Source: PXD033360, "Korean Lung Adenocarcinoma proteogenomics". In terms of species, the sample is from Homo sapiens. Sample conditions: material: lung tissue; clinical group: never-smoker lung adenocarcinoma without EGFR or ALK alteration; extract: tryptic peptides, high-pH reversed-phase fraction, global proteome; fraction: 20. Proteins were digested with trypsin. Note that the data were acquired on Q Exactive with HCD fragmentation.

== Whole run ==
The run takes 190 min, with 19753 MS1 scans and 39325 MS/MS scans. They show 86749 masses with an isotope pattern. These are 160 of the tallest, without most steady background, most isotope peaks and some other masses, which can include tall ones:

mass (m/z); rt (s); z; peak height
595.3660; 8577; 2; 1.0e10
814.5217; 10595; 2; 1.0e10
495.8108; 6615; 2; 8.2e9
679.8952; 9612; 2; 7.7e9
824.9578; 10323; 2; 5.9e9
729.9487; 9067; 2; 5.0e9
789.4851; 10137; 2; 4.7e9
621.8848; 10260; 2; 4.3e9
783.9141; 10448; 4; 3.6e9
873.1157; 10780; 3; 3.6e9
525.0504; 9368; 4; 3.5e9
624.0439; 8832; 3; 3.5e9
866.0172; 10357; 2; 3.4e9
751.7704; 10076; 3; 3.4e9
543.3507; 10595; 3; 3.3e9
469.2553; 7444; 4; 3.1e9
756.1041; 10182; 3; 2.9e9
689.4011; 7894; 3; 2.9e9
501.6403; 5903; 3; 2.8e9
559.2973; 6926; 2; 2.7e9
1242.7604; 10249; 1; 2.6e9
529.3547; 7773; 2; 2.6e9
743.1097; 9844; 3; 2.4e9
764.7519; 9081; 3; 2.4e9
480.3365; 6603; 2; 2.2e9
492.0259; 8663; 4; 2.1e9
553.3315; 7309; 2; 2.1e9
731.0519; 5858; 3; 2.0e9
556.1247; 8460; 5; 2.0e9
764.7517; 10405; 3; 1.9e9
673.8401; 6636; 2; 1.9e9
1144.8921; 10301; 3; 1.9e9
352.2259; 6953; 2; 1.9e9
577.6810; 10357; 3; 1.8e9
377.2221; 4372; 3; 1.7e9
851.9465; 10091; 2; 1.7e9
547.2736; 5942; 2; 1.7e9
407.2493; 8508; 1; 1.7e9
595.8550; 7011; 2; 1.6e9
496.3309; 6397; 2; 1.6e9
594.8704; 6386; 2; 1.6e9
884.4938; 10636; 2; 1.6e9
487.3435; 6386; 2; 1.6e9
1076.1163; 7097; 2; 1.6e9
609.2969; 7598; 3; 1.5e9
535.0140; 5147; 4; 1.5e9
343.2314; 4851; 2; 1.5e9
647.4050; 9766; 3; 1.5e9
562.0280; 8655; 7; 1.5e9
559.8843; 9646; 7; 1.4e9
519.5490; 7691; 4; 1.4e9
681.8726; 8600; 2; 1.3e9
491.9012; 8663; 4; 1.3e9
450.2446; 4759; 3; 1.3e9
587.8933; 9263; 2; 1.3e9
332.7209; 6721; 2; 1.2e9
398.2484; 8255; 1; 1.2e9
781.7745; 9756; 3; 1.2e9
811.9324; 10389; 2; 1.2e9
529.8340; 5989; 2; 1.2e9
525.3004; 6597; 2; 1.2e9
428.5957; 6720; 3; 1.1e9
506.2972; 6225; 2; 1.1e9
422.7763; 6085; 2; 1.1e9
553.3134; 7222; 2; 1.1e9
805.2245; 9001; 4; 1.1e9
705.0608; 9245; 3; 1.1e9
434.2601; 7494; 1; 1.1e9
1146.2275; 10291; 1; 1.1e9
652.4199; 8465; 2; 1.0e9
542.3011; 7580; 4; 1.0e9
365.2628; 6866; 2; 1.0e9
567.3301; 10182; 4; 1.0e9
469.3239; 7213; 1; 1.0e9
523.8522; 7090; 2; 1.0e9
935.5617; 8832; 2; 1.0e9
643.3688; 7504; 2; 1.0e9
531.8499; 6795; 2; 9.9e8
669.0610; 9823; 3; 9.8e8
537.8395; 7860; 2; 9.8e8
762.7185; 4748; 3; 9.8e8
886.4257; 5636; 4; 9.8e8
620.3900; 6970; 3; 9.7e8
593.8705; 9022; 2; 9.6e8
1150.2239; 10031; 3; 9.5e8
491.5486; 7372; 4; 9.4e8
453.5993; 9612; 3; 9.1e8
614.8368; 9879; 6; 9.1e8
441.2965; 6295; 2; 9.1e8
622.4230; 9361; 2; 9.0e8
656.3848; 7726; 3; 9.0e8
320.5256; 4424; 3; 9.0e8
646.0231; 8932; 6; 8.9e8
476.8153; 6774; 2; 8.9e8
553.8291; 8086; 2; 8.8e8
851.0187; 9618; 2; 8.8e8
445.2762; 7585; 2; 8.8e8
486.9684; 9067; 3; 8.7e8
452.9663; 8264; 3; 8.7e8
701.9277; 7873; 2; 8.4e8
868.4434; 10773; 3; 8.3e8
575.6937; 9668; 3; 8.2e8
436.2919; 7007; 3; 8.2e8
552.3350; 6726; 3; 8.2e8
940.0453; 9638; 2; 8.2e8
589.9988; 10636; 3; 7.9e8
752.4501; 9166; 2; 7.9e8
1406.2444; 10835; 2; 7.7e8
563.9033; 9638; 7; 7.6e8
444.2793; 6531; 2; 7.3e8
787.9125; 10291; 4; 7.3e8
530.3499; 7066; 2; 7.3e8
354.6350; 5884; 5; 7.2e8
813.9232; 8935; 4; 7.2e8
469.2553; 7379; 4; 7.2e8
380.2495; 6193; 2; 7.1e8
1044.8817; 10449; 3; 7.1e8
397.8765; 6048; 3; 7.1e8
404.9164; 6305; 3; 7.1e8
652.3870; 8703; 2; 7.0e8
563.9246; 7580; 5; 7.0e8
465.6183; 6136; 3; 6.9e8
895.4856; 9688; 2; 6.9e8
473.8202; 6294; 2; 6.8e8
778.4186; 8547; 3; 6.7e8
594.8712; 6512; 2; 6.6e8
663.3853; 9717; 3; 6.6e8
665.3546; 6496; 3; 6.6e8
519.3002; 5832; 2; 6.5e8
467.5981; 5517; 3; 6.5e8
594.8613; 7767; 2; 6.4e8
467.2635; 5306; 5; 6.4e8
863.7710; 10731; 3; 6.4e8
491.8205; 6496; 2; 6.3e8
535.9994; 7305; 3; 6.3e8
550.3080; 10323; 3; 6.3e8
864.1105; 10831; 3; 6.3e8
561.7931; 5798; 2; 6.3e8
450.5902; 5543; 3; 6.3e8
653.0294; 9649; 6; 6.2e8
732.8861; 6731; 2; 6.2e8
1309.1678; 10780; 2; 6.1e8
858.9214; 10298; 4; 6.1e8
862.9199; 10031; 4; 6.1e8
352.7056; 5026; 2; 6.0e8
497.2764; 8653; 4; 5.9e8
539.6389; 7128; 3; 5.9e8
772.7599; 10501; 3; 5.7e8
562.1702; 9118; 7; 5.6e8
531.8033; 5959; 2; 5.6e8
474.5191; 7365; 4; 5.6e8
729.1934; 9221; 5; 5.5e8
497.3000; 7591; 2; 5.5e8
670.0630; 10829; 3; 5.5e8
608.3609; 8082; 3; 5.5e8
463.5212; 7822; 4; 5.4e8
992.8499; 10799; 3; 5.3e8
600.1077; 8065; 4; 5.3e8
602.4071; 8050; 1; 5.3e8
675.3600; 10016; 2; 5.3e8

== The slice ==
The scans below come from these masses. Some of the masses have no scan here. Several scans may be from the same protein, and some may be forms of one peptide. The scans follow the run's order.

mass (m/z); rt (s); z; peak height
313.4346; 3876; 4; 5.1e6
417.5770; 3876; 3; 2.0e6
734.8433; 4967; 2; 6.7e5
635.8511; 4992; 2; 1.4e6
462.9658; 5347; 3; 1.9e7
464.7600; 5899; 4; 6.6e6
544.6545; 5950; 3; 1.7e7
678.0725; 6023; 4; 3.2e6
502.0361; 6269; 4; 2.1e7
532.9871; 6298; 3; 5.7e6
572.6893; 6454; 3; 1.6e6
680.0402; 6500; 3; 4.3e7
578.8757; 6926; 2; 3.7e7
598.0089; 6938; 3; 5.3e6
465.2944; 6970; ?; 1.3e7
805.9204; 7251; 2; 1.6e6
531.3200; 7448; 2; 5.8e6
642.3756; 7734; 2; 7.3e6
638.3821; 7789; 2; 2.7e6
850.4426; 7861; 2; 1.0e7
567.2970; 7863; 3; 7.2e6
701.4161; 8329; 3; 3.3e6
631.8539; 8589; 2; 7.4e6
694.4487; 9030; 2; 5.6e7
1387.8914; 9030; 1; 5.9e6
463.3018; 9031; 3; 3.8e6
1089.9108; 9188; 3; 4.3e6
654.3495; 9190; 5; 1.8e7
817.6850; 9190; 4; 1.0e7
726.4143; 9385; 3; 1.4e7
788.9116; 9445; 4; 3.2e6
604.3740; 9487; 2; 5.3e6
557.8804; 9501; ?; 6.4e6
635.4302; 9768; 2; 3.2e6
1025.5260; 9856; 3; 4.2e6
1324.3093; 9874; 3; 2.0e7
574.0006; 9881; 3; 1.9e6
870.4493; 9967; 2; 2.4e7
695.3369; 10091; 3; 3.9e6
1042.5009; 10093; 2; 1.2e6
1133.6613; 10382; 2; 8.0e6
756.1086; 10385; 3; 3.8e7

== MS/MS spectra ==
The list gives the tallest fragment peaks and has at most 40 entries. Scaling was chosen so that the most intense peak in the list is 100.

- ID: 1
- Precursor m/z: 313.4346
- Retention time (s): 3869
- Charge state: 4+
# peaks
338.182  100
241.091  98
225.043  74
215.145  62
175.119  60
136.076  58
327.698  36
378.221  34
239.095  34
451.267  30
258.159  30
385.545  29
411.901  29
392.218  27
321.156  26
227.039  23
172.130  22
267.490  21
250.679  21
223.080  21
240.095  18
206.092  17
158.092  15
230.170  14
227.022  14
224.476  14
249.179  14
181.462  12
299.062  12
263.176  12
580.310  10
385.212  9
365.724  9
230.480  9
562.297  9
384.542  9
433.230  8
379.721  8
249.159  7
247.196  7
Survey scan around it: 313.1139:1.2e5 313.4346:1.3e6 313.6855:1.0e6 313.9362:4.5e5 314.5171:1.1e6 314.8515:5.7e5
ID: (+229.16)-RREELYR [high, 99%]
Fragment assignments: 175.119 y1, 338.182 y2, 451.267 y3, 580.310 y4, 433.230 y6 2+, 181.462 b2 3+, 224.476 b3 3+, 267.490 b4 3+, 158.092 y1-NH3, 321.156 y2-NH3, 562.297 y4-H2O, 263.176 b2-NH3 2+, 327.698 b3-NH3 2+, 392.218 b4-NH3 2+, 136.076 immonium Y, 230.170 tag ion

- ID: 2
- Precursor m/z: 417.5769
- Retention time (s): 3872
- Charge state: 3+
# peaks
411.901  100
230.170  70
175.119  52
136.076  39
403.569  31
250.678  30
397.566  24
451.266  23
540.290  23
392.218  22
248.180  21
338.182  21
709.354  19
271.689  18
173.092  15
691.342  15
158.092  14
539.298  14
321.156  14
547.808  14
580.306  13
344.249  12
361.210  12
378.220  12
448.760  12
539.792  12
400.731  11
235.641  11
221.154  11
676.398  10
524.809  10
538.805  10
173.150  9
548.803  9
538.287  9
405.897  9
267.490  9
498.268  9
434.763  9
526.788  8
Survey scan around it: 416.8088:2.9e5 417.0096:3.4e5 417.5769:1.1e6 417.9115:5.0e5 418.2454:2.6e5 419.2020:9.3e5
The same neutral mass as scan 1, at another charge and at about the same time. Recurring here: that scan's y1, y2, y3 and y4.
ID: (+229.16)-RREELYR [high, 98%]
Fragment assignments: 175.119 y1, 338.182 y2, 451.266 y3, 580.306 y4, 709.354 y5, 271.689 b2 2+, 400.731 b4 2+, 538.805 b6 2+, 158.092 y1-NH3, 321.156 y2-NH3, 691.342 y5-H2O, 392.218 b4-NH3 2+, 448.760 b5-NH3 2+, 411.901 precursor-NH3 3+, 136.076 immonium Y, 230.170 tag ion

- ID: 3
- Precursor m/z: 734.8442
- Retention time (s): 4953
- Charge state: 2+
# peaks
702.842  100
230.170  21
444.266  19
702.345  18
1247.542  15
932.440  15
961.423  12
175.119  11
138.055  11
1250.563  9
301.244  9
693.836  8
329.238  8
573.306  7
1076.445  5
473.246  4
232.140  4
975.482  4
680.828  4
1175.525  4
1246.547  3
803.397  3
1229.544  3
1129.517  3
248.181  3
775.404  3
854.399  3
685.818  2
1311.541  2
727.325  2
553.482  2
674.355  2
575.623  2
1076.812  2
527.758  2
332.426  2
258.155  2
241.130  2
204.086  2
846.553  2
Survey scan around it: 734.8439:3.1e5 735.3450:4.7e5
ID: (+229.16)-VDEETENTM(+15.99)R [high, 99%]
Fragment assignments: 175.119 y1, 329.238 b1, 444.266 b2, 573.306 b3, 702.345 b4, 803.397 b5, 932.440 b6, 258.155 y2-CH4SO, 473.246 y4-CH4SO, 961.423 y8-CH4SO, 1076.445 y9-CH4SO, 1129.517 b8-H2O, 301.244 a1, 674.355 a4, 775.404 a5, 702.842 precursor-CH4SO 2+, 230.170 tag ion

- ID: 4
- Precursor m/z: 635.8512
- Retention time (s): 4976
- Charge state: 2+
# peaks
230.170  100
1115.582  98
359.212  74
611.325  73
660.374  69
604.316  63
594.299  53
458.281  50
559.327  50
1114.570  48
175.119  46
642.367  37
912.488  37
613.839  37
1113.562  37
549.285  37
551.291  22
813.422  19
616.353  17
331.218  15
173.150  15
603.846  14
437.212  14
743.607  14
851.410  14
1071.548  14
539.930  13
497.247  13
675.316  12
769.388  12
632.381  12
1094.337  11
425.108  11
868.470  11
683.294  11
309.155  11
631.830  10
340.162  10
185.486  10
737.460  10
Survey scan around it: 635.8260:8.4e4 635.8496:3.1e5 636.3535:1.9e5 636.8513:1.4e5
ID: (+229.16)-EVTTPPNQR [medium, 80%]
Fragment assignments: 175.119 y1, 611.325 y5, 813.422 y7, 912.488 y8, 359.212 b1, 458.281 b2, 559.327 b3, 660.374 b4, 497.247 y4-NH3, 594.299 y5-NH3, 642.367 b4-H2O, 331.218 a1, 632.381 a4, 309.155 int. PPN, 340.162 int. PNQ, 437.212 int. PPNQ, 230.170 tag ion

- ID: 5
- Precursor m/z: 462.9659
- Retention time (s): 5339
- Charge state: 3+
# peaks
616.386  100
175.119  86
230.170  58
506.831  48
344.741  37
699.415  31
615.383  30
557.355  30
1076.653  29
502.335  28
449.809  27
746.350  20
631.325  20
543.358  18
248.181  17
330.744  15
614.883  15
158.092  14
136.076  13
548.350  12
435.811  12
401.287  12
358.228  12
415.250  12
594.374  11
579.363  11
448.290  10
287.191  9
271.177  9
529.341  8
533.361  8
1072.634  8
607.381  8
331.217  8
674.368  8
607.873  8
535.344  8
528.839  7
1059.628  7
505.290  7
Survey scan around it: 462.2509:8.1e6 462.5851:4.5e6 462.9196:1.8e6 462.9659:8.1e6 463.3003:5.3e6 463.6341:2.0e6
ID: (+229.16)-TK(+229.16)PLNTVR [high, 99%]
Fragment assignments: 175.119 y1, 699.415 y6, 528.839 y7 2+, 331.217 b1, 344.741 b2 2+, 449.809 b4 2+, 506.831 b5 2+, 557.355 b6 2+, 158.092 y1-NH3, 548.350 b6-H2O 2+, 230.170 tag ion, 529.341 y7 2+ isotope
Likely also present: (+229.16)-GAGTDDHTLIR/3 at m/z 462.25, with 358.228 b2, 401.287 y3, 415.250 b3, 502.335 y4, 631.325 b5, 746.350 b6

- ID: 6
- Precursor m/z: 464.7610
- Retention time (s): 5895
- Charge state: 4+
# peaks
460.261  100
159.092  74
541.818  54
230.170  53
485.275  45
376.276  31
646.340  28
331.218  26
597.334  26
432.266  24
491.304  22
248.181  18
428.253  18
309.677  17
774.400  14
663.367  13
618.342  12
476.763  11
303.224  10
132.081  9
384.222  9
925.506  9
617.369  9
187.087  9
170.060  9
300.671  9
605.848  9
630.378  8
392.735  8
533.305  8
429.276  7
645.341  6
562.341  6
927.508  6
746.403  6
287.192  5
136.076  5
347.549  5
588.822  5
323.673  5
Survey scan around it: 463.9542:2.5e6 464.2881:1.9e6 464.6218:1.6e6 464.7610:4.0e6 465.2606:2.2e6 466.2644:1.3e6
ID: (+229.16)-TEWQLNAHRDK(+229.16) [high, 99%]
Fragment assignments: 376.276 y1, 491.304 y2, 392.735 y4 2+, 428.253 y5 2+, 485.275 y6 2+, 541.818 y7 2+, 605.848 y8 2+, 331.218 b1, 460.261 b2, 646.340 b3, 774.400 b4, 630.378 y3-NH3, 384.222 y4-NH3 2+, 476.763 y6-NH3 2+, 533.305 y7-NH3 2+, 597.334 y8-NH3 2+, 303.224 a1, 432.266 a2, 618.342 a3, 746.403 a4, 159.092 immonium W, 230.170 tag ion

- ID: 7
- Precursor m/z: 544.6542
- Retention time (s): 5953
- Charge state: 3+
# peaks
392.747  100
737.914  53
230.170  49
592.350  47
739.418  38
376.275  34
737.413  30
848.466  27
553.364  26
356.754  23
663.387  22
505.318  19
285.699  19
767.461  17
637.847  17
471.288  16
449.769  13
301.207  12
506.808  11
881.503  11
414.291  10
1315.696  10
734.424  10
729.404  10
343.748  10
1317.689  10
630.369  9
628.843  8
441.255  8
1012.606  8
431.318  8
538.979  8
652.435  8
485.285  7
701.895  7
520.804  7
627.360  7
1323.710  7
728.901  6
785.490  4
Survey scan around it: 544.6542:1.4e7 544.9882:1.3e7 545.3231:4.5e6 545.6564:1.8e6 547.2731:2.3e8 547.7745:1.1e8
ID: (+229.16)-ALRVDNAASEK(+229.16) [high, 99%]
Fragment assignments: 376.275 y1, 505.318 y2, 592.350 y3, 663.387 y4, 734.424 y5, 848.466 y6, 301.207 b1, 414.291 b2, 285.699 b3 2+, 392.747 b5 2+, 449.769 b6 2+, 485.285 b7 2+, 520.804 b8 2+, 628.843 b10 2+, 553.364 b3-NH3, 652.435 b4-NH3, 767.461 b5-NH3, 881.503 b6-NH3, 441.255 b6-NH3 2+, 538.979 precursor-NH3 3+, 230.170 tag ion

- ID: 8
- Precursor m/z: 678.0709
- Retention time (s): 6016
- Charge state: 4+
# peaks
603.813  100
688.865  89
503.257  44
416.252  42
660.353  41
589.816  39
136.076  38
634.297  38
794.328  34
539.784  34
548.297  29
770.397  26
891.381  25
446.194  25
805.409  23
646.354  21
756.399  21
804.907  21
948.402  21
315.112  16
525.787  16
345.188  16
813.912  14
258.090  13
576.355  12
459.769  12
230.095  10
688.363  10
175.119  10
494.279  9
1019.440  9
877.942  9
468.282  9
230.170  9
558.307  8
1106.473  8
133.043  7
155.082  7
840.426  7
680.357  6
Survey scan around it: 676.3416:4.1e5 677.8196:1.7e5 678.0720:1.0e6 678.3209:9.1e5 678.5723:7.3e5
ID: (+229.16)-K(+229.16)EDSC(+57.02)QLGYSAGPC(+57.02)M(+15.99)GMTSR [low, 50%] / (+229.16)-K(+229.16)EDSC(+57.02)QLGYSAGPC(+57.02)MGM(+15.99)TSR [low, 45%]
These differ only in where the modification sits.
Fragment assignments (first sequence): 175.119 y1, 416.252 b3 2+, 459.769 b4 2+, 539.784 b5 2+, 603.813 b6 2+, 660.353 b7 2+, 688.865 b8 2+, 770.397 b9 2+, 813.912 b10 2+, 877.942 b12 2+, 345.188 y3-H2O, 634.297 y6-CH4SO, 794.328 y7-CH4SO, 891.381 y8-CH4SO, 948.402 y9-CH4SO, 1019.440 y10-CH4SO, 1106.473 y11-CH4SO, 680.357 b8-NH3 2+, 804.907 b10-H2O 2+, 840.426 b11-H2O 2+, 155.082 int. GP, 230.095 int. PC(+57.02)-CO, 258.090 int. PC(+57.02), 315.112 int. GPC(+57.02), 133.043 immonium C(cam), 136.076 immonium Y, 230.170 tag ion, 805.409 b10-H2O 2+ isotope

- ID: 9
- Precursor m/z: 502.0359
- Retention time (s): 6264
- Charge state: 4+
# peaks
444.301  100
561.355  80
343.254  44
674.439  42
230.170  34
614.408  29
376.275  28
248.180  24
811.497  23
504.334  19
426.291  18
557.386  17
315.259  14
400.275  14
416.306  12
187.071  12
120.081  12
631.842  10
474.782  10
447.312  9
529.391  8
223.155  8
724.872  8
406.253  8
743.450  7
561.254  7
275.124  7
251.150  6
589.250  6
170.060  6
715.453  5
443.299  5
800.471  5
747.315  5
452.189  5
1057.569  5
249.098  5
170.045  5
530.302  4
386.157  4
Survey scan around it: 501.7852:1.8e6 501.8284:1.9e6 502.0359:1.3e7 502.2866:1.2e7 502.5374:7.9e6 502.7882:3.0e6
ID: no peptide assigned

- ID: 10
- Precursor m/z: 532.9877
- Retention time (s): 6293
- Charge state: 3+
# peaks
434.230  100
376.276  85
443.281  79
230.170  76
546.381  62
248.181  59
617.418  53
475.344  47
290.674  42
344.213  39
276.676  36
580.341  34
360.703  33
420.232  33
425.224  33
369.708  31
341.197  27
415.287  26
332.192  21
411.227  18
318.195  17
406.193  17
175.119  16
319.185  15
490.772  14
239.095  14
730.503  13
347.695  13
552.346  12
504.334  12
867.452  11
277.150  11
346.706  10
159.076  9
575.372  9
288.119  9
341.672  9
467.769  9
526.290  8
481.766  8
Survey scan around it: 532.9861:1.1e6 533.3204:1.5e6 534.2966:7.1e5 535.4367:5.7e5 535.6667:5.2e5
ID: (+229.16)-NVHTGELAAVK(+229.16) [high, 99%]
Fragment assignments: 376.276 y1, 475.344 y2, 546.381 y3, 617.418 y4, 730.503 y5, 344.213 b1, 443.281 b2, 580.341 b3, 290.674 b3 2+, 341.197 b4 2+, 369.708 b5 2+, 867.452 b6, 434.230 b6 2+, 490.772 b7 2+, 526.290 b8 2+, 332.192 b4-H2O 2+, 360.703 b5-H2O 2+, 425.224 b6-H2O 2+, 481.766 b7-H2O 2+, 415.287 a2, 552.346 a3, 159.076 int. TG, 288.119 int. TGE, 230.170 tag ion

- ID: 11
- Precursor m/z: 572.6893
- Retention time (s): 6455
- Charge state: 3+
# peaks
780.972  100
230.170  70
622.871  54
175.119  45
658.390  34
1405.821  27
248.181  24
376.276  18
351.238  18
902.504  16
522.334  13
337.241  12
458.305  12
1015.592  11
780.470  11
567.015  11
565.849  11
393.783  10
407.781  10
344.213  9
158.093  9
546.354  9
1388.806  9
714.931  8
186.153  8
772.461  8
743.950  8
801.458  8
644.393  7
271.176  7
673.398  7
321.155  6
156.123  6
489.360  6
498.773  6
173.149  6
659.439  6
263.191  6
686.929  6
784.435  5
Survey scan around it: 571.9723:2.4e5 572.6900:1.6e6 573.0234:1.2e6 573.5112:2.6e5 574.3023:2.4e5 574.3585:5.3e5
ID: (+229.16)-NK(+229.16)ITQSNAILR [high, 99%]
Fragment assignments: 175.119 y1, 673.398 y6, 801.458 y7, 902.504 y8, 1015.592 y9, 686.929 y10 2+, 344.213 b1, 351.238 b2 2+, 407.781 b3 2+, 458.305 b4 2+, 522.334 b5 2+, 565.849 b6 2+, 622.871 b7 2+, 658.390 b8 2+, 714.931 b9 2+, 158.093 y1-NH3, 271.176 y2-NH3, 784.435 y7-NH3, 567.015 precursor-NH3 3+, 230.170 tag ion

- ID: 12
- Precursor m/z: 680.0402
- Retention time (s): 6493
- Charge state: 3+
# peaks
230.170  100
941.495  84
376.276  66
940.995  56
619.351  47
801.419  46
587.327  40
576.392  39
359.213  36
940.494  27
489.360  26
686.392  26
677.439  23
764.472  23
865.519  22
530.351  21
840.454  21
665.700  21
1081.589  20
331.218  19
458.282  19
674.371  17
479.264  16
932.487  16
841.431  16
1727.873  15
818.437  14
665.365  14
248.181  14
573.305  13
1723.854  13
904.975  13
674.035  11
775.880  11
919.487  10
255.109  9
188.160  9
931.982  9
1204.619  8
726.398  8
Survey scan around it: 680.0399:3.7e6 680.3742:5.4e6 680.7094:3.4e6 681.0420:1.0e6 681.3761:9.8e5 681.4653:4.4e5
ID: (+229.16)-EVEVDRSETSTSLK(+229.16) [high, 99%]
Fragment assignments: 376.276 y1, 489.360 y2, 576.392 y3, 677.439 y4, 764.472 y5, 865.519 y6, 1081.589 y8, 619.351 y9 2+, 726.398 y11 2+, 840.454 y13 2+, 359.213 b1, 458.282 b2, 587.327 b3, 686.392 b4, 801.419 b5, 479.264 b6 2+, 940.494 b6-NH3, 331.218 a1, 674.035 precursor-H2O 3+, 674.371 precursor-NH3 3+, 230.170 tag ion

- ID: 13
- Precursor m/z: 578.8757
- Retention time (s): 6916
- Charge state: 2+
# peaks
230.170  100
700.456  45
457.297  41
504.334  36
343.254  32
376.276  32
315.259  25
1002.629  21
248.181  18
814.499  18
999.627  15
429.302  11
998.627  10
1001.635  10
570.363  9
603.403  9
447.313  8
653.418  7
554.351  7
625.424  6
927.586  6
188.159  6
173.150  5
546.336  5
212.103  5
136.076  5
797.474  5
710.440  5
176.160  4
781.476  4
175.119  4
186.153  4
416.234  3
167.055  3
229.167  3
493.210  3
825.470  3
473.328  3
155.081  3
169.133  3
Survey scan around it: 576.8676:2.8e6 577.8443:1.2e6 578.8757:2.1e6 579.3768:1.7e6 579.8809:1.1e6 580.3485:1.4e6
ID: (+229.16)-LNPVGAK(+229.16) [high, 99%]
Fragment assignments: 376.276 y1, 447.313 y2, 504.334 y3, 603.403 y4, 700.456 y5, 814.499 y6, 343.254 b1, 457.297 b2, 554.351 b3, 653.418 b4, 710.440 b5, 781.476 b6, 797.474 y6-NH3, 315.259 a1, 429.302 a2, 625.424 a4, 570.363 precursor-NH3 2+, 212.103 int. NP, 230.170 tag ion

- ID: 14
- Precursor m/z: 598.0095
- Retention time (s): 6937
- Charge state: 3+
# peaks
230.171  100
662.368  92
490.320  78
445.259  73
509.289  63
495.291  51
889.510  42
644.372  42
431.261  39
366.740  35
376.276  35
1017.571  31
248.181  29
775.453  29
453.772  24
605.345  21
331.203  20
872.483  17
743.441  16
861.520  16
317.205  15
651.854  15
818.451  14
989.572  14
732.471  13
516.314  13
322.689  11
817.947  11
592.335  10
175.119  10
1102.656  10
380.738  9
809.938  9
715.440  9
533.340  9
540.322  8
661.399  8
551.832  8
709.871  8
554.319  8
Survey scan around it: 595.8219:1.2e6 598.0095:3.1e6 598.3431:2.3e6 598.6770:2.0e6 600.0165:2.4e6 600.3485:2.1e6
ID: (+229.16)-RFQVEQIGDNK(+229.16) [high, 99%]
Fragment assignments: 376.276 y1, 490.320 y2, 605.345 y3, 662.368 y4, 775.453 y5, 533.340 b2, 661.399 b3, 331.203 b3 2+, 380.738 b4 2+, 889.510 b5, 445.259 b5 2+, 1017.571 b6, 509.289 b6 2+, 651.854 b9 2+, 516.314 b2-NH3, 644.372 b3-NH3, 322.689 b3-NH3 2+, 743.441 b4-NH3, 872.483 b5-NH3, 861.520 a5, 989.572 a6, 592.335 precursor-NH3 3+, 230.171 tag ion

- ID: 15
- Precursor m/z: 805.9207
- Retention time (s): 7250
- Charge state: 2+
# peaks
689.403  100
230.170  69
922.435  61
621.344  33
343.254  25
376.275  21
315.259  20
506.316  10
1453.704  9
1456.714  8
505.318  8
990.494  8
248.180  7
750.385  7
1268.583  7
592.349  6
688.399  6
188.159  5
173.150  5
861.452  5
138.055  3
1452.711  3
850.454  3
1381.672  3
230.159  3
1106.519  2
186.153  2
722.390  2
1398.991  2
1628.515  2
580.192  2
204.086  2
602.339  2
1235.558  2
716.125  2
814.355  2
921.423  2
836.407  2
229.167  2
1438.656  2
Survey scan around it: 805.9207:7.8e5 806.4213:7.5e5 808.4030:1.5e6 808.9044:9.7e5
ID: (+229.16)-LYDEGDPSEK(+229.16) [high, 99%]
Fragment assignments: 376.275 y1, 505.318 y2, 592.349 y3, 689.403 y4, 861.452 y6, 990.494 y7, 1268.583 y9, 343.254 b1, 506.316 b2, 621.344 b3, 750.385 b4, 922.435 b6, 1106.519 b8, 1235.558 b9, 315.259 a1, 722.390 a4, 230.170 tag ion

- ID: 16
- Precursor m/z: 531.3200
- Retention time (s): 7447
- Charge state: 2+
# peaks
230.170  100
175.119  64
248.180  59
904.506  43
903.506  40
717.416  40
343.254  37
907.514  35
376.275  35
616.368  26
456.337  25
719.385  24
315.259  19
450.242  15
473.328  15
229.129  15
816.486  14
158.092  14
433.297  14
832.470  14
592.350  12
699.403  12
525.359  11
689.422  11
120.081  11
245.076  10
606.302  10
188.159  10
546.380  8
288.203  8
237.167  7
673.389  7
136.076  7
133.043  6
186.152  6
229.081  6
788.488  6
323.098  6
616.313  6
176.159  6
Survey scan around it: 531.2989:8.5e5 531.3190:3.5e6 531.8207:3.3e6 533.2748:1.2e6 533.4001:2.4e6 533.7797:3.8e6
ID: (+229.16)-LLC(+57.02)TVAR [high, 99%]
Fragment assignments: 175.119 y1, 606.302 y5, 719.385 y6, 343.254 b1, 456.337 b2, 616.368 b3, 717.416 b4, 816.486 b5, 158.092 y1-NH3, 229.129 y2-NH3, 699.403 b4-H2O, 315.259 a1, 689.422 a4, 788.488 a5, 133.043 immonium C(cam), 230.170 tag ion

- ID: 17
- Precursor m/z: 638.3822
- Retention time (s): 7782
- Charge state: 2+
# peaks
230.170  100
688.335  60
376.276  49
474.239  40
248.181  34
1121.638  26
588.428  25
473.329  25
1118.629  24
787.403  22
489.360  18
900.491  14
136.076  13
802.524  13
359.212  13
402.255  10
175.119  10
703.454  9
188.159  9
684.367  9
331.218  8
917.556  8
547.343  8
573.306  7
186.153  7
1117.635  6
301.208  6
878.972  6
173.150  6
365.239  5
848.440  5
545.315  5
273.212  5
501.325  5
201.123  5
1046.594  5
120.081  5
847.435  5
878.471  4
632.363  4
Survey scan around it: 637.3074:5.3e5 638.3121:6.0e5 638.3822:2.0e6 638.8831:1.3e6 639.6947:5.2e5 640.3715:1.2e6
ID: (+229.16)-EDVDVLK(+229.16) [high, 99%]
Fragment assignments: 376.276 y1, 489.360 y2, 588.428 y3, 703.454 y4, 802.524 y5, 917.556 y6, 359.212 b1, 474.239 b2, 573.306 b3, 688.335 b4, 787.403 b5, 900.491 b6, 331.218 a1, 545.315 a3, 230.170 tag ion

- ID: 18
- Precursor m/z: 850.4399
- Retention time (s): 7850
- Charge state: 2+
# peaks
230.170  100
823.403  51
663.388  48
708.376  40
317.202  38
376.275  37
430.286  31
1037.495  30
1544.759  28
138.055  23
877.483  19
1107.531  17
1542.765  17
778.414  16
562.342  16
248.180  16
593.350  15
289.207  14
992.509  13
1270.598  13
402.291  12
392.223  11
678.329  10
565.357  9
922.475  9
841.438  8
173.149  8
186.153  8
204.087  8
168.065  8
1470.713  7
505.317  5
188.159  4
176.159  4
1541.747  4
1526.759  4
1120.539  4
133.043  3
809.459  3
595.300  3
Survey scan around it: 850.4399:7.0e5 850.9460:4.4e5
ID: (+229.16)-SLYDDVDTGEK(+229.16) [high, 99%]
Fragment assignments: 376.275 y1, 505.317 y2, 562.342 y3, 663.388 y4, 778.414 y5, 877.483 y6, 992.509 y7, 1107.531 y8, 1270.598 y9, 317.202 b1, 430.286 b2, 593.350 b3, 708.376 b4, 823.403 b5, 922.475 b6, 1037.495 b7, 1120.539 b8-H2O, 289.207 a1, 402.291 a2, 565.357 a3, 841.438 precursor-H2O 2+, 230.170 tag ion

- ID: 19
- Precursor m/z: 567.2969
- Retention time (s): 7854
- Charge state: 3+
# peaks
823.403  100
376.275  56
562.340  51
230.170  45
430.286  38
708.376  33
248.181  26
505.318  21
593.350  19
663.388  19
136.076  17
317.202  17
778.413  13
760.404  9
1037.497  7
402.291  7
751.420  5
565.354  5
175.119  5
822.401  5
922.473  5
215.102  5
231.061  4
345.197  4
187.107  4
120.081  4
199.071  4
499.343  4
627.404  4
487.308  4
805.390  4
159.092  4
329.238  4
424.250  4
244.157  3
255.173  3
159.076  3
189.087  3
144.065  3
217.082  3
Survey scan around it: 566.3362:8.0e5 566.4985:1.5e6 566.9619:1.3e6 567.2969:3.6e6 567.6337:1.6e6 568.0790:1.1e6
The same neutral mass as scan 18, in a different charge state and at about the same time. Recurring here: scan 18's b5, b6, b7, y1, y2, y3, y4 and y5.
ID: (+229.16)-SLYDDVDTGEK(+229.16) [high, 99%]
Fragment assignments: 376.275 y1, 505.318 y2, 562.340 y3, 663.388 y4, 778.413 y5, 317.202 b1, 430.286 b2, 593.350 b3, 708.376 b4, 823.403 b5, 922.473 b6, 1037.497 b7, 487.308 y2-H2O, 244.157 y2-H2O 2+, 760.404 y5-H2O, 805.390 b5-H2O, 402.291 a2, 565.354 a3, 159.076 int. TG, 187.107 int. DV-CO, 189.087 int. DT-CO, 199.071 int. DT-H2O, 215.102 int. DV, 217.082 int. DT, 231.061 int. DD, 136.076 immonium Y, 230.170 tag ion

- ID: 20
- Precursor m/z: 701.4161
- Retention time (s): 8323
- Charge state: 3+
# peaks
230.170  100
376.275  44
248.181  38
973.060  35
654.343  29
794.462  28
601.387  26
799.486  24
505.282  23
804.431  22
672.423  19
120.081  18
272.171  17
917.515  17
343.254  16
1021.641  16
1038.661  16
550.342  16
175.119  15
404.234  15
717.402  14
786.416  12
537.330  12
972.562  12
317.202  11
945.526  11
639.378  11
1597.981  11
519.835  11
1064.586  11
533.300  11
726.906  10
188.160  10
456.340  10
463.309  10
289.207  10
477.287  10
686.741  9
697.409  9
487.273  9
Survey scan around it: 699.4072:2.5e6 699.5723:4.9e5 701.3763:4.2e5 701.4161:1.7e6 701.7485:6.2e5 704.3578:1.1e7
ID: (+229.16)-SSTPTTIFPIRAPQK(+229.16) [high, 99%]
Fragment assignments: 376.275 y1, 601.387 y3, 672.423 y4, 1038.661 y7, 519.835 y7 2+, 799.486 y12 2+, 317.202 b1, 404.234 b2, 505.282 b3, 804.431 b6, 917.515 b7, 1064.586 b8, 1021.641 y7-NH3, 487.273 b3-H2O, 786.416 b6-H2O, 289.207 a1, 477.287 a3, 120.081 immonium F, 230.170 tag ion

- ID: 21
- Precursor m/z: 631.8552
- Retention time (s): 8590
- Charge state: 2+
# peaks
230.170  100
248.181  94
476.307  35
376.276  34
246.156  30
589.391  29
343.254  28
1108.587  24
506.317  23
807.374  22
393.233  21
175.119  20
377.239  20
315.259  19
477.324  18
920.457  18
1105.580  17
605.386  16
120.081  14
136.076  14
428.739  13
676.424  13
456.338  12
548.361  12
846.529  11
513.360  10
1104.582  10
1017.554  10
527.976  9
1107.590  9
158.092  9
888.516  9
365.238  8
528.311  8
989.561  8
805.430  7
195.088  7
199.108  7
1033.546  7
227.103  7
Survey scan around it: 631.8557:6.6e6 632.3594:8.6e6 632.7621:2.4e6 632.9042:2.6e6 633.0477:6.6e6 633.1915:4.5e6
ID: (+229.16)-LLGFGGGGEAR [high, 99%]
Fragment assignments: 175.119 y1, 246.156 y2, 807.374 y9, 920.457 y10, 343.254 b1, 456.338 b2, 513.360 b3, 888.516 b8, 1017.554 b9, 158.092 y1-NH3, 315.259 a1, 989.561 a9, 120.081 immonium F, 230.170 tag ion

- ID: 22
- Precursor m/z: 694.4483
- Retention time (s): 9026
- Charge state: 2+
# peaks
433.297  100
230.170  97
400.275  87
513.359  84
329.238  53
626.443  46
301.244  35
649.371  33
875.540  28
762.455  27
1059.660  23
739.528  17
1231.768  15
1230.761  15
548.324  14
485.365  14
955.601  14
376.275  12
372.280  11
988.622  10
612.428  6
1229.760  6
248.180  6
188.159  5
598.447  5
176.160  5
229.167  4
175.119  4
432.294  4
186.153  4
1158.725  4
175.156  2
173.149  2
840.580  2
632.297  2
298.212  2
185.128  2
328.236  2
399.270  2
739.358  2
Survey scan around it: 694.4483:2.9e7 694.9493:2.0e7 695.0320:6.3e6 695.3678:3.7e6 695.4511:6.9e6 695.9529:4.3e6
ID: (+229.16)-VAIIITDGK(+229.16) [high, 99%]
Fragment assignments: 376.275 y1, 433.297 y2, 548.324 y3, 649.371 y4, 762.455 y5, 875.540 y6, 988.622 y7, 1059.660 y8, 329.238 b1, 400.275 b2, 513.359 b3, 626.443 b4, 739.528 b5, 840.580 b6, 955.601 b7, 301.244 a1, 372.280 a2, 485.365 a3, 598.447 a4, 185.128 int. AI, 298.212 int. AII, 230.170 tag ion

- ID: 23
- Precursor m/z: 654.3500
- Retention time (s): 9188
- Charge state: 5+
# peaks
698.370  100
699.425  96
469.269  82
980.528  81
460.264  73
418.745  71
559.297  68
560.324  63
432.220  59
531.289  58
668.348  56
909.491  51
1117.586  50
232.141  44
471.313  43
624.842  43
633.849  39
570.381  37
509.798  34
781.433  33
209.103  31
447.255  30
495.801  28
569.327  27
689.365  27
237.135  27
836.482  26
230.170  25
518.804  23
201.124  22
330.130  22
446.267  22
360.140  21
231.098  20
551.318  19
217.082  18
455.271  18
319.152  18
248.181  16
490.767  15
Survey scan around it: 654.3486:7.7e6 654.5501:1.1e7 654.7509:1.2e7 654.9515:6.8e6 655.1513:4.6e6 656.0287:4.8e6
ID: (+229.16)-LQVEHTVTEEITDVDLVHAQIHVAEGR [high, 99%]
Fragment assignments: 232.141 y2, 432.220 y4, 531.289 y5, 668.348 y6, 781.433 y7, 909.491 y8, 980.528 y9, 490.767 y9 2+, 1117.586 y10, 559.297 y10 2+, 471.313 b2, 570.381 b3, 699.425 b4, 836.482 b5, 418.745 b5 2+, 469.269 b6 2+, 518.804 b7 2+, 569.327 b8 2+, 633.849 b9 2+, 698.370 b10 2+, 460.264 b6-H2O 2+, 509.798 b7-H2O 2+, 560.324 b8-H2O 2+, 624.842 b9-H2O 2+, 689.365 b10-H2O 2+, 201.124 int. TV, 209.103 int. HA, 217.082 int. TD, 231.098 int. TE, 237.135 int. VH, 330.130 int. DVD, 360.140 int. TEE, 230.170 tag ion

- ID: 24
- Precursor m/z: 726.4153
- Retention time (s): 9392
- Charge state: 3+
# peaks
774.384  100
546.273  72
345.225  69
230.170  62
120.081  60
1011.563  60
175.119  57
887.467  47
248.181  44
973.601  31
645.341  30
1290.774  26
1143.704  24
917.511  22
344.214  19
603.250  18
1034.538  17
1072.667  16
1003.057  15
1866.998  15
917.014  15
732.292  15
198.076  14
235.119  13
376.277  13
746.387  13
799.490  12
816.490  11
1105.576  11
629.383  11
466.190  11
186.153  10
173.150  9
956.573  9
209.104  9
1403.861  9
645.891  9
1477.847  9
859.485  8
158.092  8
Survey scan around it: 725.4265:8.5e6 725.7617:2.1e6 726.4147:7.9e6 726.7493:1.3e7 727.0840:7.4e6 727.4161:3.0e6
ID: (+229.16)-NSDVEIFAVGVK(+229.16)DAVR [high, 99%]
Fragment assignments: 175.119 y1, 345.225 y3, 973.601 y7, 1072.667 y8, 1143.704 y9, 1290.774 y10, 645.891 y10 2+, 1403.861 y11, 816.490 y13 2+, 917.511 y15 2+, 344.214 b1, 546.273 b3, 645.341 b4, 774.384 b5, 887.467 b6, 1034.538 b7, 1105.576 b8, 917.014 b13 2+, 158.092 y1-NH3, 956.573 y7-NH3, 746.387 a5, 629.383 int. GVK(+229.16)D, 120.081 immonium F, 230.170 tag ion

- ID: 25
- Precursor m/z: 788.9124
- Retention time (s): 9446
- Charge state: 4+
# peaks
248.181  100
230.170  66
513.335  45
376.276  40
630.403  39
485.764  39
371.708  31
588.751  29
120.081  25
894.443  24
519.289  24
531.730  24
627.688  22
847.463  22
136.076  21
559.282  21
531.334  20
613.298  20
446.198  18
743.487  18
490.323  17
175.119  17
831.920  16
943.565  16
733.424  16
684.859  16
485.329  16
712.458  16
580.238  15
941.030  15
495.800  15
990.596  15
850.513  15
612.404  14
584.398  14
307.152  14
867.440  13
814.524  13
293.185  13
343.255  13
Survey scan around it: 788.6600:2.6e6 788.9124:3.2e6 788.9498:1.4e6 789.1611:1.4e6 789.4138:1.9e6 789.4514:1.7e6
ID: (+229.16)-MHDYDGNNLLDGLELSTAITHVHK(+229.16) with an M+1 precursor [fairly high, 90%]
Fragment assignments: 376.276 y1, 513.335 y2, 612.404 y3, 850.513 y5, 613.298 b3, 307.152 b3 2+, 446.198 b5 2+, 531.730 b7 2+, 588.751 b8 2+, 580.238 b8-NH3 2+, 136.076 immonium Y, 230.170 tag ion

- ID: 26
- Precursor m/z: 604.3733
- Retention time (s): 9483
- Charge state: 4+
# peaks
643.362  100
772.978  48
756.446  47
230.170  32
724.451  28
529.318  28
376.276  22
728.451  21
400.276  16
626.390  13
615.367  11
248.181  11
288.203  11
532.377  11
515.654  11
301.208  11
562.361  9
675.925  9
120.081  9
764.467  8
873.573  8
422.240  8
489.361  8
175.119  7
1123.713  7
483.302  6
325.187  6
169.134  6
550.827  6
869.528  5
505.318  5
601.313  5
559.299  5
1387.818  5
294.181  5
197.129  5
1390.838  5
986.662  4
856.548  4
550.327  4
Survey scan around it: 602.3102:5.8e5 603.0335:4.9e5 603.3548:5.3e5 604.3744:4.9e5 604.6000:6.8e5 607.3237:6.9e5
ID: (+229.16)-AVENLIPPVQHILLDRK(+229.16) with an M+1 precursor [high, 99%]
Fragment assignments: 376.276 y1, 532.377 y2, 873.573 y5, 986.662 y6, 1123.713 y7, 562.361 y7 2+, 626.390 y8 2+, 675.925 y9 2+, 724.451 y10 2+, 483.302 y10 3+, 772.978 y11 2+, 515.654 y11 3+, 301.208 b1, 400.276 b2, 529.318 b3, 643.362 b4, 756.446 b5, 869.528 b6, 856.548 y5-NH3, 764.467 y11-NH3 2+, 615.367 a4, 728.451 a5, 169.134 int. PV-CO, 197.129 int. PV, 294.181 int. PPV, 325.187 int. PVQ, 422.240 int. PPVQ, 559.299 int. PPVQH, 230.170 tag ion

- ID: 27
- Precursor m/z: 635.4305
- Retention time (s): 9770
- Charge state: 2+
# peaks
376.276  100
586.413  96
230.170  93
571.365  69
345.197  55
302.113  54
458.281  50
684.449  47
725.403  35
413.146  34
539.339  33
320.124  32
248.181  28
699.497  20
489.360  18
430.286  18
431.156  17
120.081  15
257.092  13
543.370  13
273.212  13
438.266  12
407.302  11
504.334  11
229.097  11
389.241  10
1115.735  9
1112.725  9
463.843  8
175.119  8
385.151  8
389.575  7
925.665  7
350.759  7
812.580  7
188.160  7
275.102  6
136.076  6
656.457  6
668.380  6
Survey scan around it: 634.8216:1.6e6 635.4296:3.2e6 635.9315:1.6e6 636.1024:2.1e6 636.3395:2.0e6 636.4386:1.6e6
ID: (+229.16)-DLLLPIK(+229.16) [high, 99%]
Fragment assignments: 376.276 y1, 489.360 y2, 586.413 y3, 699.497 y4, 812.580 y5, 925.665 y6, 345.197 b1, 458.281 b2, 571.365 b3, 684.449 b4, 430.286 a2, 543.370 a3, 656.457 a4, 230.170 tag ion

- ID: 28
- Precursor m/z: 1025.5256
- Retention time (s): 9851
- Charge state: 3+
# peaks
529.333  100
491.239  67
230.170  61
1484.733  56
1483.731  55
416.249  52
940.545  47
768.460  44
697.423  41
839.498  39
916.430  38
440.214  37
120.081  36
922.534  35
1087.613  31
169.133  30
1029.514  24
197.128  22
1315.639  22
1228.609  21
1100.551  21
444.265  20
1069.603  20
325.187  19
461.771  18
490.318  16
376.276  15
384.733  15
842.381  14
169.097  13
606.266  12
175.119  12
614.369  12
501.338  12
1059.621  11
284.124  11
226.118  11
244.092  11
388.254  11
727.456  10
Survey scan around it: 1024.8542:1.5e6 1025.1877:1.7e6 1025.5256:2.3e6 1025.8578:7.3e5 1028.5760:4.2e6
ID: (+229.16)-WLPAAATFPVQDPASGAALGM(+15.99)VADC(+57.02)GVR with an M+1 precursor [medium, 75%] / (+229.16)-WLPAAATFP(+15.99)VQDPASGAALGMVADC(+57.02)GVR with an M+1 precursor [very low, 5%] / (+229.16)-WLPAAATFPVQDP(+15.99)ASGAALGMVADC(+57.02)GVR with an M+1 precursor [very low, 5%]
These differ only in where the modification sits.
Fragment assignments (first sequence): 175.119 y1, 491.239 y4, 606.266 y5, 416.249 b1, 529.333 b2, 697.423 b4, 768.460 b5, 839.498 b6, 940.545 b7, 1087.613 b8, 916.430 y9-CH4SO, 1029.514 y10-CH4SO, 1100.551 y11-CH4SO, 1228.609 y13-CH4SO, 1315.639 y14-CH4SO, 1483.731 y16-CH4SO, 922.534 b7-H2O, 1069.603 b8-H2O, 388.254 a1, 501.338 a2, 1059.621 a8, 169.097 int. PA, 169.133 int. PV-CO, 197.128 int. PV, 244.092 int. QD, 284.124 int. DPA, 325.187 int. PVQ, 440.214 int. PVQD, 120.081 immonium F, 230.170 tag ion, 1484.733 y16-CH4SO isotope

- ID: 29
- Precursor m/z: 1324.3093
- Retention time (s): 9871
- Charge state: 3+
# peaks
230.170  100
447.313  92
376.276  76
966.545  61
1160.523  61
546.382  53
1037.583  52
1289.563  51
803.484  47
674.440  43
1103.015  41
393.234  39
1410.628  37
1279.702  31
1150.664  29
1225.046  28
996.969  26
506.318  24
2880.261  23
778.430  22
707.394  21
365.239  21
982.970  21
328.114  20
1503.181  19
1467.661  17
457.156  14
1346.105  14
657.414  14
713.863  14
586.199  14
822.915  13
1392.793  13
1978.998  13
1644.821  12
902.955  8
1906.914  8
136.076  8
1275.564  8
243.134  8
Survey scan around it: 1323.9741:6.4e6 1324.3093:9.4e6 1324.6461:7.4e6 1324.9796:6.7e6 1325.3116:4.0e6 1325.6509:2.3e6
ID: (+229.16)-YLSNAYAREEFASTC(+57.02)PDDEEIELAYEQVAK(+229.16) with an M+1 precursor [high, 99%]
Fragment assignments: 376.276 y1, 447.313 y2, 546.382 y3, 674.440 y4, 803.484 y5, 966.545 y6, 1037.583 y7, 1150.664 y8, 1279.702 y9, 1392.793 y10, 393.234 b1, 506.318 b2, 707.394 b4, 778.430 b5, 713.863 b10 2+, 1644.821 b12, 822.915 b12 2+, 996.969 b15 2+, 1103.015 b17 2+, 1160.523 b18 2+, 1225.046 b19 2+, 1289.563 b20 2+, 1346.105 b21 2+, 1410.628 b22 2+, 657.414 y4-NH3, 365.239 a1, 243.134 int. EI, 328.114 int. PDD, 457.156 int. PDDE, 586.199 int. PDDEE, 136.076 immonium Y, 230.170 tag ion

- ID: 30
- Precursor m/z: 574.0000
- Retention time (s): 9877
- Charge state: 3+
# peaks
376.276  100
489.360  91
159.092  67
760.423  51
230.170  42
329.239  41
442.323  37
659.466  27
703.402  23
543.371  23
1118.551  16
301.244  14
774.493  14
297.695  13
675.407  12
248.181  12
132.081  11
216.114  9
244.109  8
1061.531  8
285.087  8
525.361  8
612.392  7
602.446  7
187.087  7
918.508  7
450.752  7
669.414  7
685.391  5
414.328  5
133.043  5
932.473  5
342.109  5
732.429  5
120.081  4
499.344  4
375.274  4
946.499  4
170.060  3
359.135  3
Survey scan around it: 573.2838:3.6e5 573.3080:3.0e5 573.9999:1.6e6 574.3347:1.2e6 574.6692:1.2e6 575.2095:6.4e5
ID: (+229.16)-VITC(+57.02)GWDGLIK(+229.16) [high, 99%]
Fragment assignments: 376.276 y1, 489.360 y2, 602.446 y3, 659.466 y4, 774.493 y5, 329.239 b1, 442.323 b2, 543.371 b3, 703.402 b4, 760.423 b5, 946.499 b6, 1061.531 b7, 1118.551 b8, 525.361 b3-H2O, 685.391 b4-H2O, 301.244 a1, 414.328 a2, 675.407 a4, 732.429 a5, 918.508 a6, 216.114 int. GW-CO, 244.109 int. GW, 359.135 int. GWD, 133.043 immonium C(cam), 159.092 immonium W, 230.170 tag ion

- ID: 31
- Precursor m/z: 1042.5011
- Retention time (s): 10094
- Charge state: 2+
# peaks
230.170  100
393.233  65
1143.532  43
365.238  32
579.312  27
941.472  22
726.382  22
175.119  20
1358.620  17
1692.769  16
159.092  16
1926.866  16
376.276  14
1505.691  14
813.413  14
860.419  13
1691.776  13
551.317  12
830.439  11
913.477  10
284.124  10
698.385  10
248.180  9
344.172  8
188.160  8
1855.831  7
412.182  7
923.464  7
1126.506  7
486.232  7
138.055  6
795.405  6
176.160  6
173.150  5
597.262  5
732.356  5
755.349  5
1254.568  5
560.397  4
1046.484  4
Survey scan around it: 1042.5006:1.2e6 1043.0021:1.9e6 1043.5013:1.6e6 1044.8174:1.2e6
ID: (+229.16)-YWFSQPGEQGQWWR [high, 99%]
Fragment assignments: 175.119 y1, 732.356 y5, 860.419 y6, 1046.484 y8, 1143.532 y9, 1358.620 y11, 1505.691 y12, 1691.776 y13, 393.233 b1, 579.312 b2, 726.382 b3, 813.413 b4, 941.472 b5, 344.172 y2-NH3, 486.232 y7-H2O 2+, 1126.506 y9-NH3, 1254.568 y10-NH3, 795.405 b4-H2O, 923.464 b5-H2O, 365.238 a1, 551.317 a2, 698.385 a3, 913.477 a5, 284.124 int. PGE, 412.182 int. QPGE, 597.262 int. PGEQGQ, 159.092 immonium W, 230.170 tag ion, 1692.769 y13 isotope

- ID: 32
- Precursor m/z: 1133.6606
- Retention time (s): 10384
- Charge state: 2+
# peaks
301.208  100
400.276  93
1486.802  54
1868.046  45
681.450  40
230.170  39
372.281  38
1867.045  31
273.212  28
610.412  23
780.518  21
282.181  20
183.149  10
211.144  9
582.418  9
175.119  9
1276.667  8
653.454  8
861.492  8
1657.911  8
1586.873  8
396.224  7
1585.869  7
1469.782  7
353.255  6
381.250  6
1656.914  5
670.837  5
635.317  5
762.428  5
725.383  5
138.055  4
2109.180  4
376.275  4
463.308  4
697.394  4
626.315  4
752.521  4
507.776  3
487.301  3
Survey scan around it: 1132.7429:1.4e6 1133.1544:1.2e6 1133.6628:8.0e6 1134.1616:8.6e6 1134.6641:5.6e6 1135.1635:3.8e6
ID: (+229.16)-AVPLAVPLGQTEVFQALQR [high, 99%]
Fragment assignments: 175.119 y1, 487.301 y4, 762.428 y6, 861.492 y7, 1276.667 y11, 1486.802 y13, 1585.869 y14, 1656.914 y15, 1867.045 y17, 301.208 b1, 400.276 b2, 610.412 b4, 681.450 b5, 780.518 b6, 1469.782 y13-NH3, 273.212 a1, 372.281 a2, 582.418 a4, 653.454 a5, 752.521 a6, 183.149 int. PL-CO, 211.144 int. PL, 282.181 int. PLA, 381.250 int. VPLA, 396.224 int. PLGQ, 626.315 int. PLGQTE, 230.170 tag ion, 1586.873 y14 isotope, 1657.911 y15 isotope, 1868.046 y17 isotope

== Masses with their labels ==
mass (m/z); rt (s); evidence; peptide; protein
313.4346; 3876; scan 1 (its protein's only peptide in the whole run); (+229.16)-RREELYR; NCOA5 (rests on one peptide)
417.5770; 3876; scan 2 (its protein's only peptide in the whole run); (+229.16)-RREELYR; NCOA5 (rests on one peptide)
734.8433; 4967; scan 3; (+229.16)-VDEETENTM(+15.99)R; COL12A1
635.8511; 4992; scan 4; (+229.16)-EVTTPPNQR (uncertain); COL12A1, if the peptide is right
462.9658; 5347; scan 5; (+229.16)-TK(+229.16)PLNTVR; COL12A1
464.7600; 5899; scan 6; (+229.16)-TEWQLNAHRDK(+229.16); COL12A1
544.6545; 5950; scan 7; (+229.16)-ALRVDNAASEK(+229.16); CSTF2 (or a close relative)
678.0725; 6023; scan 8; (+229.16)-K(+229.16)EDSC(+57.02)QLGYSAGPC(+57.02)M(+15.99)GMTSR (site uncertain); AMBP
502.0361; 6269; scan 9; unknown; -
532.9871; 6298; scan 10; (+229.16)-NVHTGELAAVK(+229.16); MAP4K5
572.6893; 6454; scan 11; (+229.16)-NK(+229.16)ITQSNAILR; GSTM3
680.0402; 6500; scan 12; (+229.16)-EVEVDRSETSTSLK(+229.16); COL12A1
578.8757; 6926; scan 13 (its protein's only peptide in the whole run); (+229.16)-LNPVGAK(+229.16); GRPEL1 (rests on one peptide)
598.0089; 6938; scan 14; (+229.16)-RFQVEQIGDNK(+229.16); DST
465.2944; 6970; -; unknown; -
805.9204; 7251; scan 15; (+229.16)-LYDEGDPSEK(+229.16); NACC1
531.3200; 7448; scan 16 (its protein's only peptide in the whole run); (+229.16)-LLC(+57.02)TVAR; NCBP1 (rests on one peptide)
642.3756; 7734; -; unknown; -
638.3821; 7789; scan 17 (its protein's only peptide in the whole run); (+229.16)-EDVDVLK(+229.16); RTF2 (rests on one peptide)
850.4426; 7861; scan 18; (+229.16)-SLYDDVDTGEK(+229.16); COL12A1
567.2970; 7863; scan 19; (+229.16)-SLYDDVDTGEK(+229.16); COL12A1
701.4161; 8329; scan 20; (+229.16)-SSTPTTIFPIRAPQK(+229.16); THOC6
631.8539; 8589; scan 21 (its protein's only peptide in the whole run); (+229.16)-LLGFGGGGEAR; OXR1 (rests on one peptide)
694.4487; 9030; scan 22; (+229.16)-VAIIITDGK(+229.16); COL12A1
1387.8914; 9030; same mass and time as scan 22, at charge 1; (+229.16)-VAIIITDGK(+229.16); COL12A1
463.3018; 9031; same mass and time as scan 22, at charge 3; (+229.16)-VAIIITDGK(+229.16); COL12A1
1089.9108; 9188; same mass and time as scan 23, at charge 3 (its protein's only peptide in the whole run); (+229.16)-LQVEHTVTEEITDVDLVHAQIHVAEGR; PC (rests on one peptide)
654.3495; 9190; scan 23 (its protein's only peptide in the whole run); (+229.16)-LQVEHTVTEEITDVDLVHAQIHVAEGR; PC (rests on one peptide)
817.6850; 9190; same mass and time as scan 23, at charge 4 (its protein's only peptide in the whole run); (+229.16)-LQVEHTVTEEITDVDLVHAQIHVAEGR; PC (rests on one peptide)
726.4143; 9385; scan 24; (+229.16)-NSDVEIFAVGVK(+229.16)DAVR; COL12A1
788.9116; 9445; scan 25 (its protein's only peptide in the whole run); (+229.16)-MHDYDGNNLLDGLELSTAITHVHK(+229.16) with an M+1 precursor; MCFD2 (rests on one peptide)
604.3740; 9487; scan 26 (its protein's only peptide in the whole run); (+229.16)-AVENLIPPVQHILLDRK(+229.16) with an M+1 precursor; WDR7 (rests on one peptide)
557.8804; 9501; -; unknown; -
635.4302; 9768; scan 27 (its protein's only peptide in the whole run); (+229.16)-DLLLPIK(+229.16); MTARC1 (rests on one peptide)
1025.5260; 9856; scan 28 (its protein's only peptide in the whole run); (+229.16)-WLPAAATFPVQDPASGAALGM(+15.99)VADC(+57.02)GVR with an M+1 precursor (site uncertain); ALDH5A1 (rests on one peptide)
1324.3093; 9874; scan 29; (+229.16)-YLSNAYAREEFASTC(+57.02)PDDEEIELAYEQVAK(+229.16) with an M+1 precursor; CLIC1
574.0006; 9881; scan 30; (+229.16)-VITC(+57.02)GWDGLIK(+229.16); CDC40
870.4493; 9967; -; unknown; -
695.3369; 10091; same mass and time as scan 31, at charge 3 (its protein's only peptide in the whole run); (+229.16)-YWFSQPGEQGQWWR; LMF2 (rests on one peptide)
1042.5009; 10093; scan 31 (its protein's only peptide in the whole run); (+229.16)-YWFSQPGEQGQWWR; LMF2 (rests on one peptide)
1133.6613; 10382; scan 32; (+229.16)-AVPLAVPLGQTEVFQALQR; THOC6
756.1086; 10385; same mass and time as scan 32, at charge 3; (+229.16)-AVPLAVPLGQTEVFQALQR; THOC6

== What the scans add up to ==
- Scans 3, 5, 6, 12, 18, 19, 22 and 24: 7 peptides of Collagen alpha-1(XII) chain (COL12A1, Q99715). These scans cover residues 244-252, 566-581, 941-951, 1004-1013, 1249-1259, 1609-1622 and 1841-1848 of its 3063 residues. Scan 4 may belong here too.
- Scans 20 and 32: 2 peptides of THO complex subunit 6 (THOC6, Q86W42). These scans cover residues 4-22 and 248-262 of its 341 residues.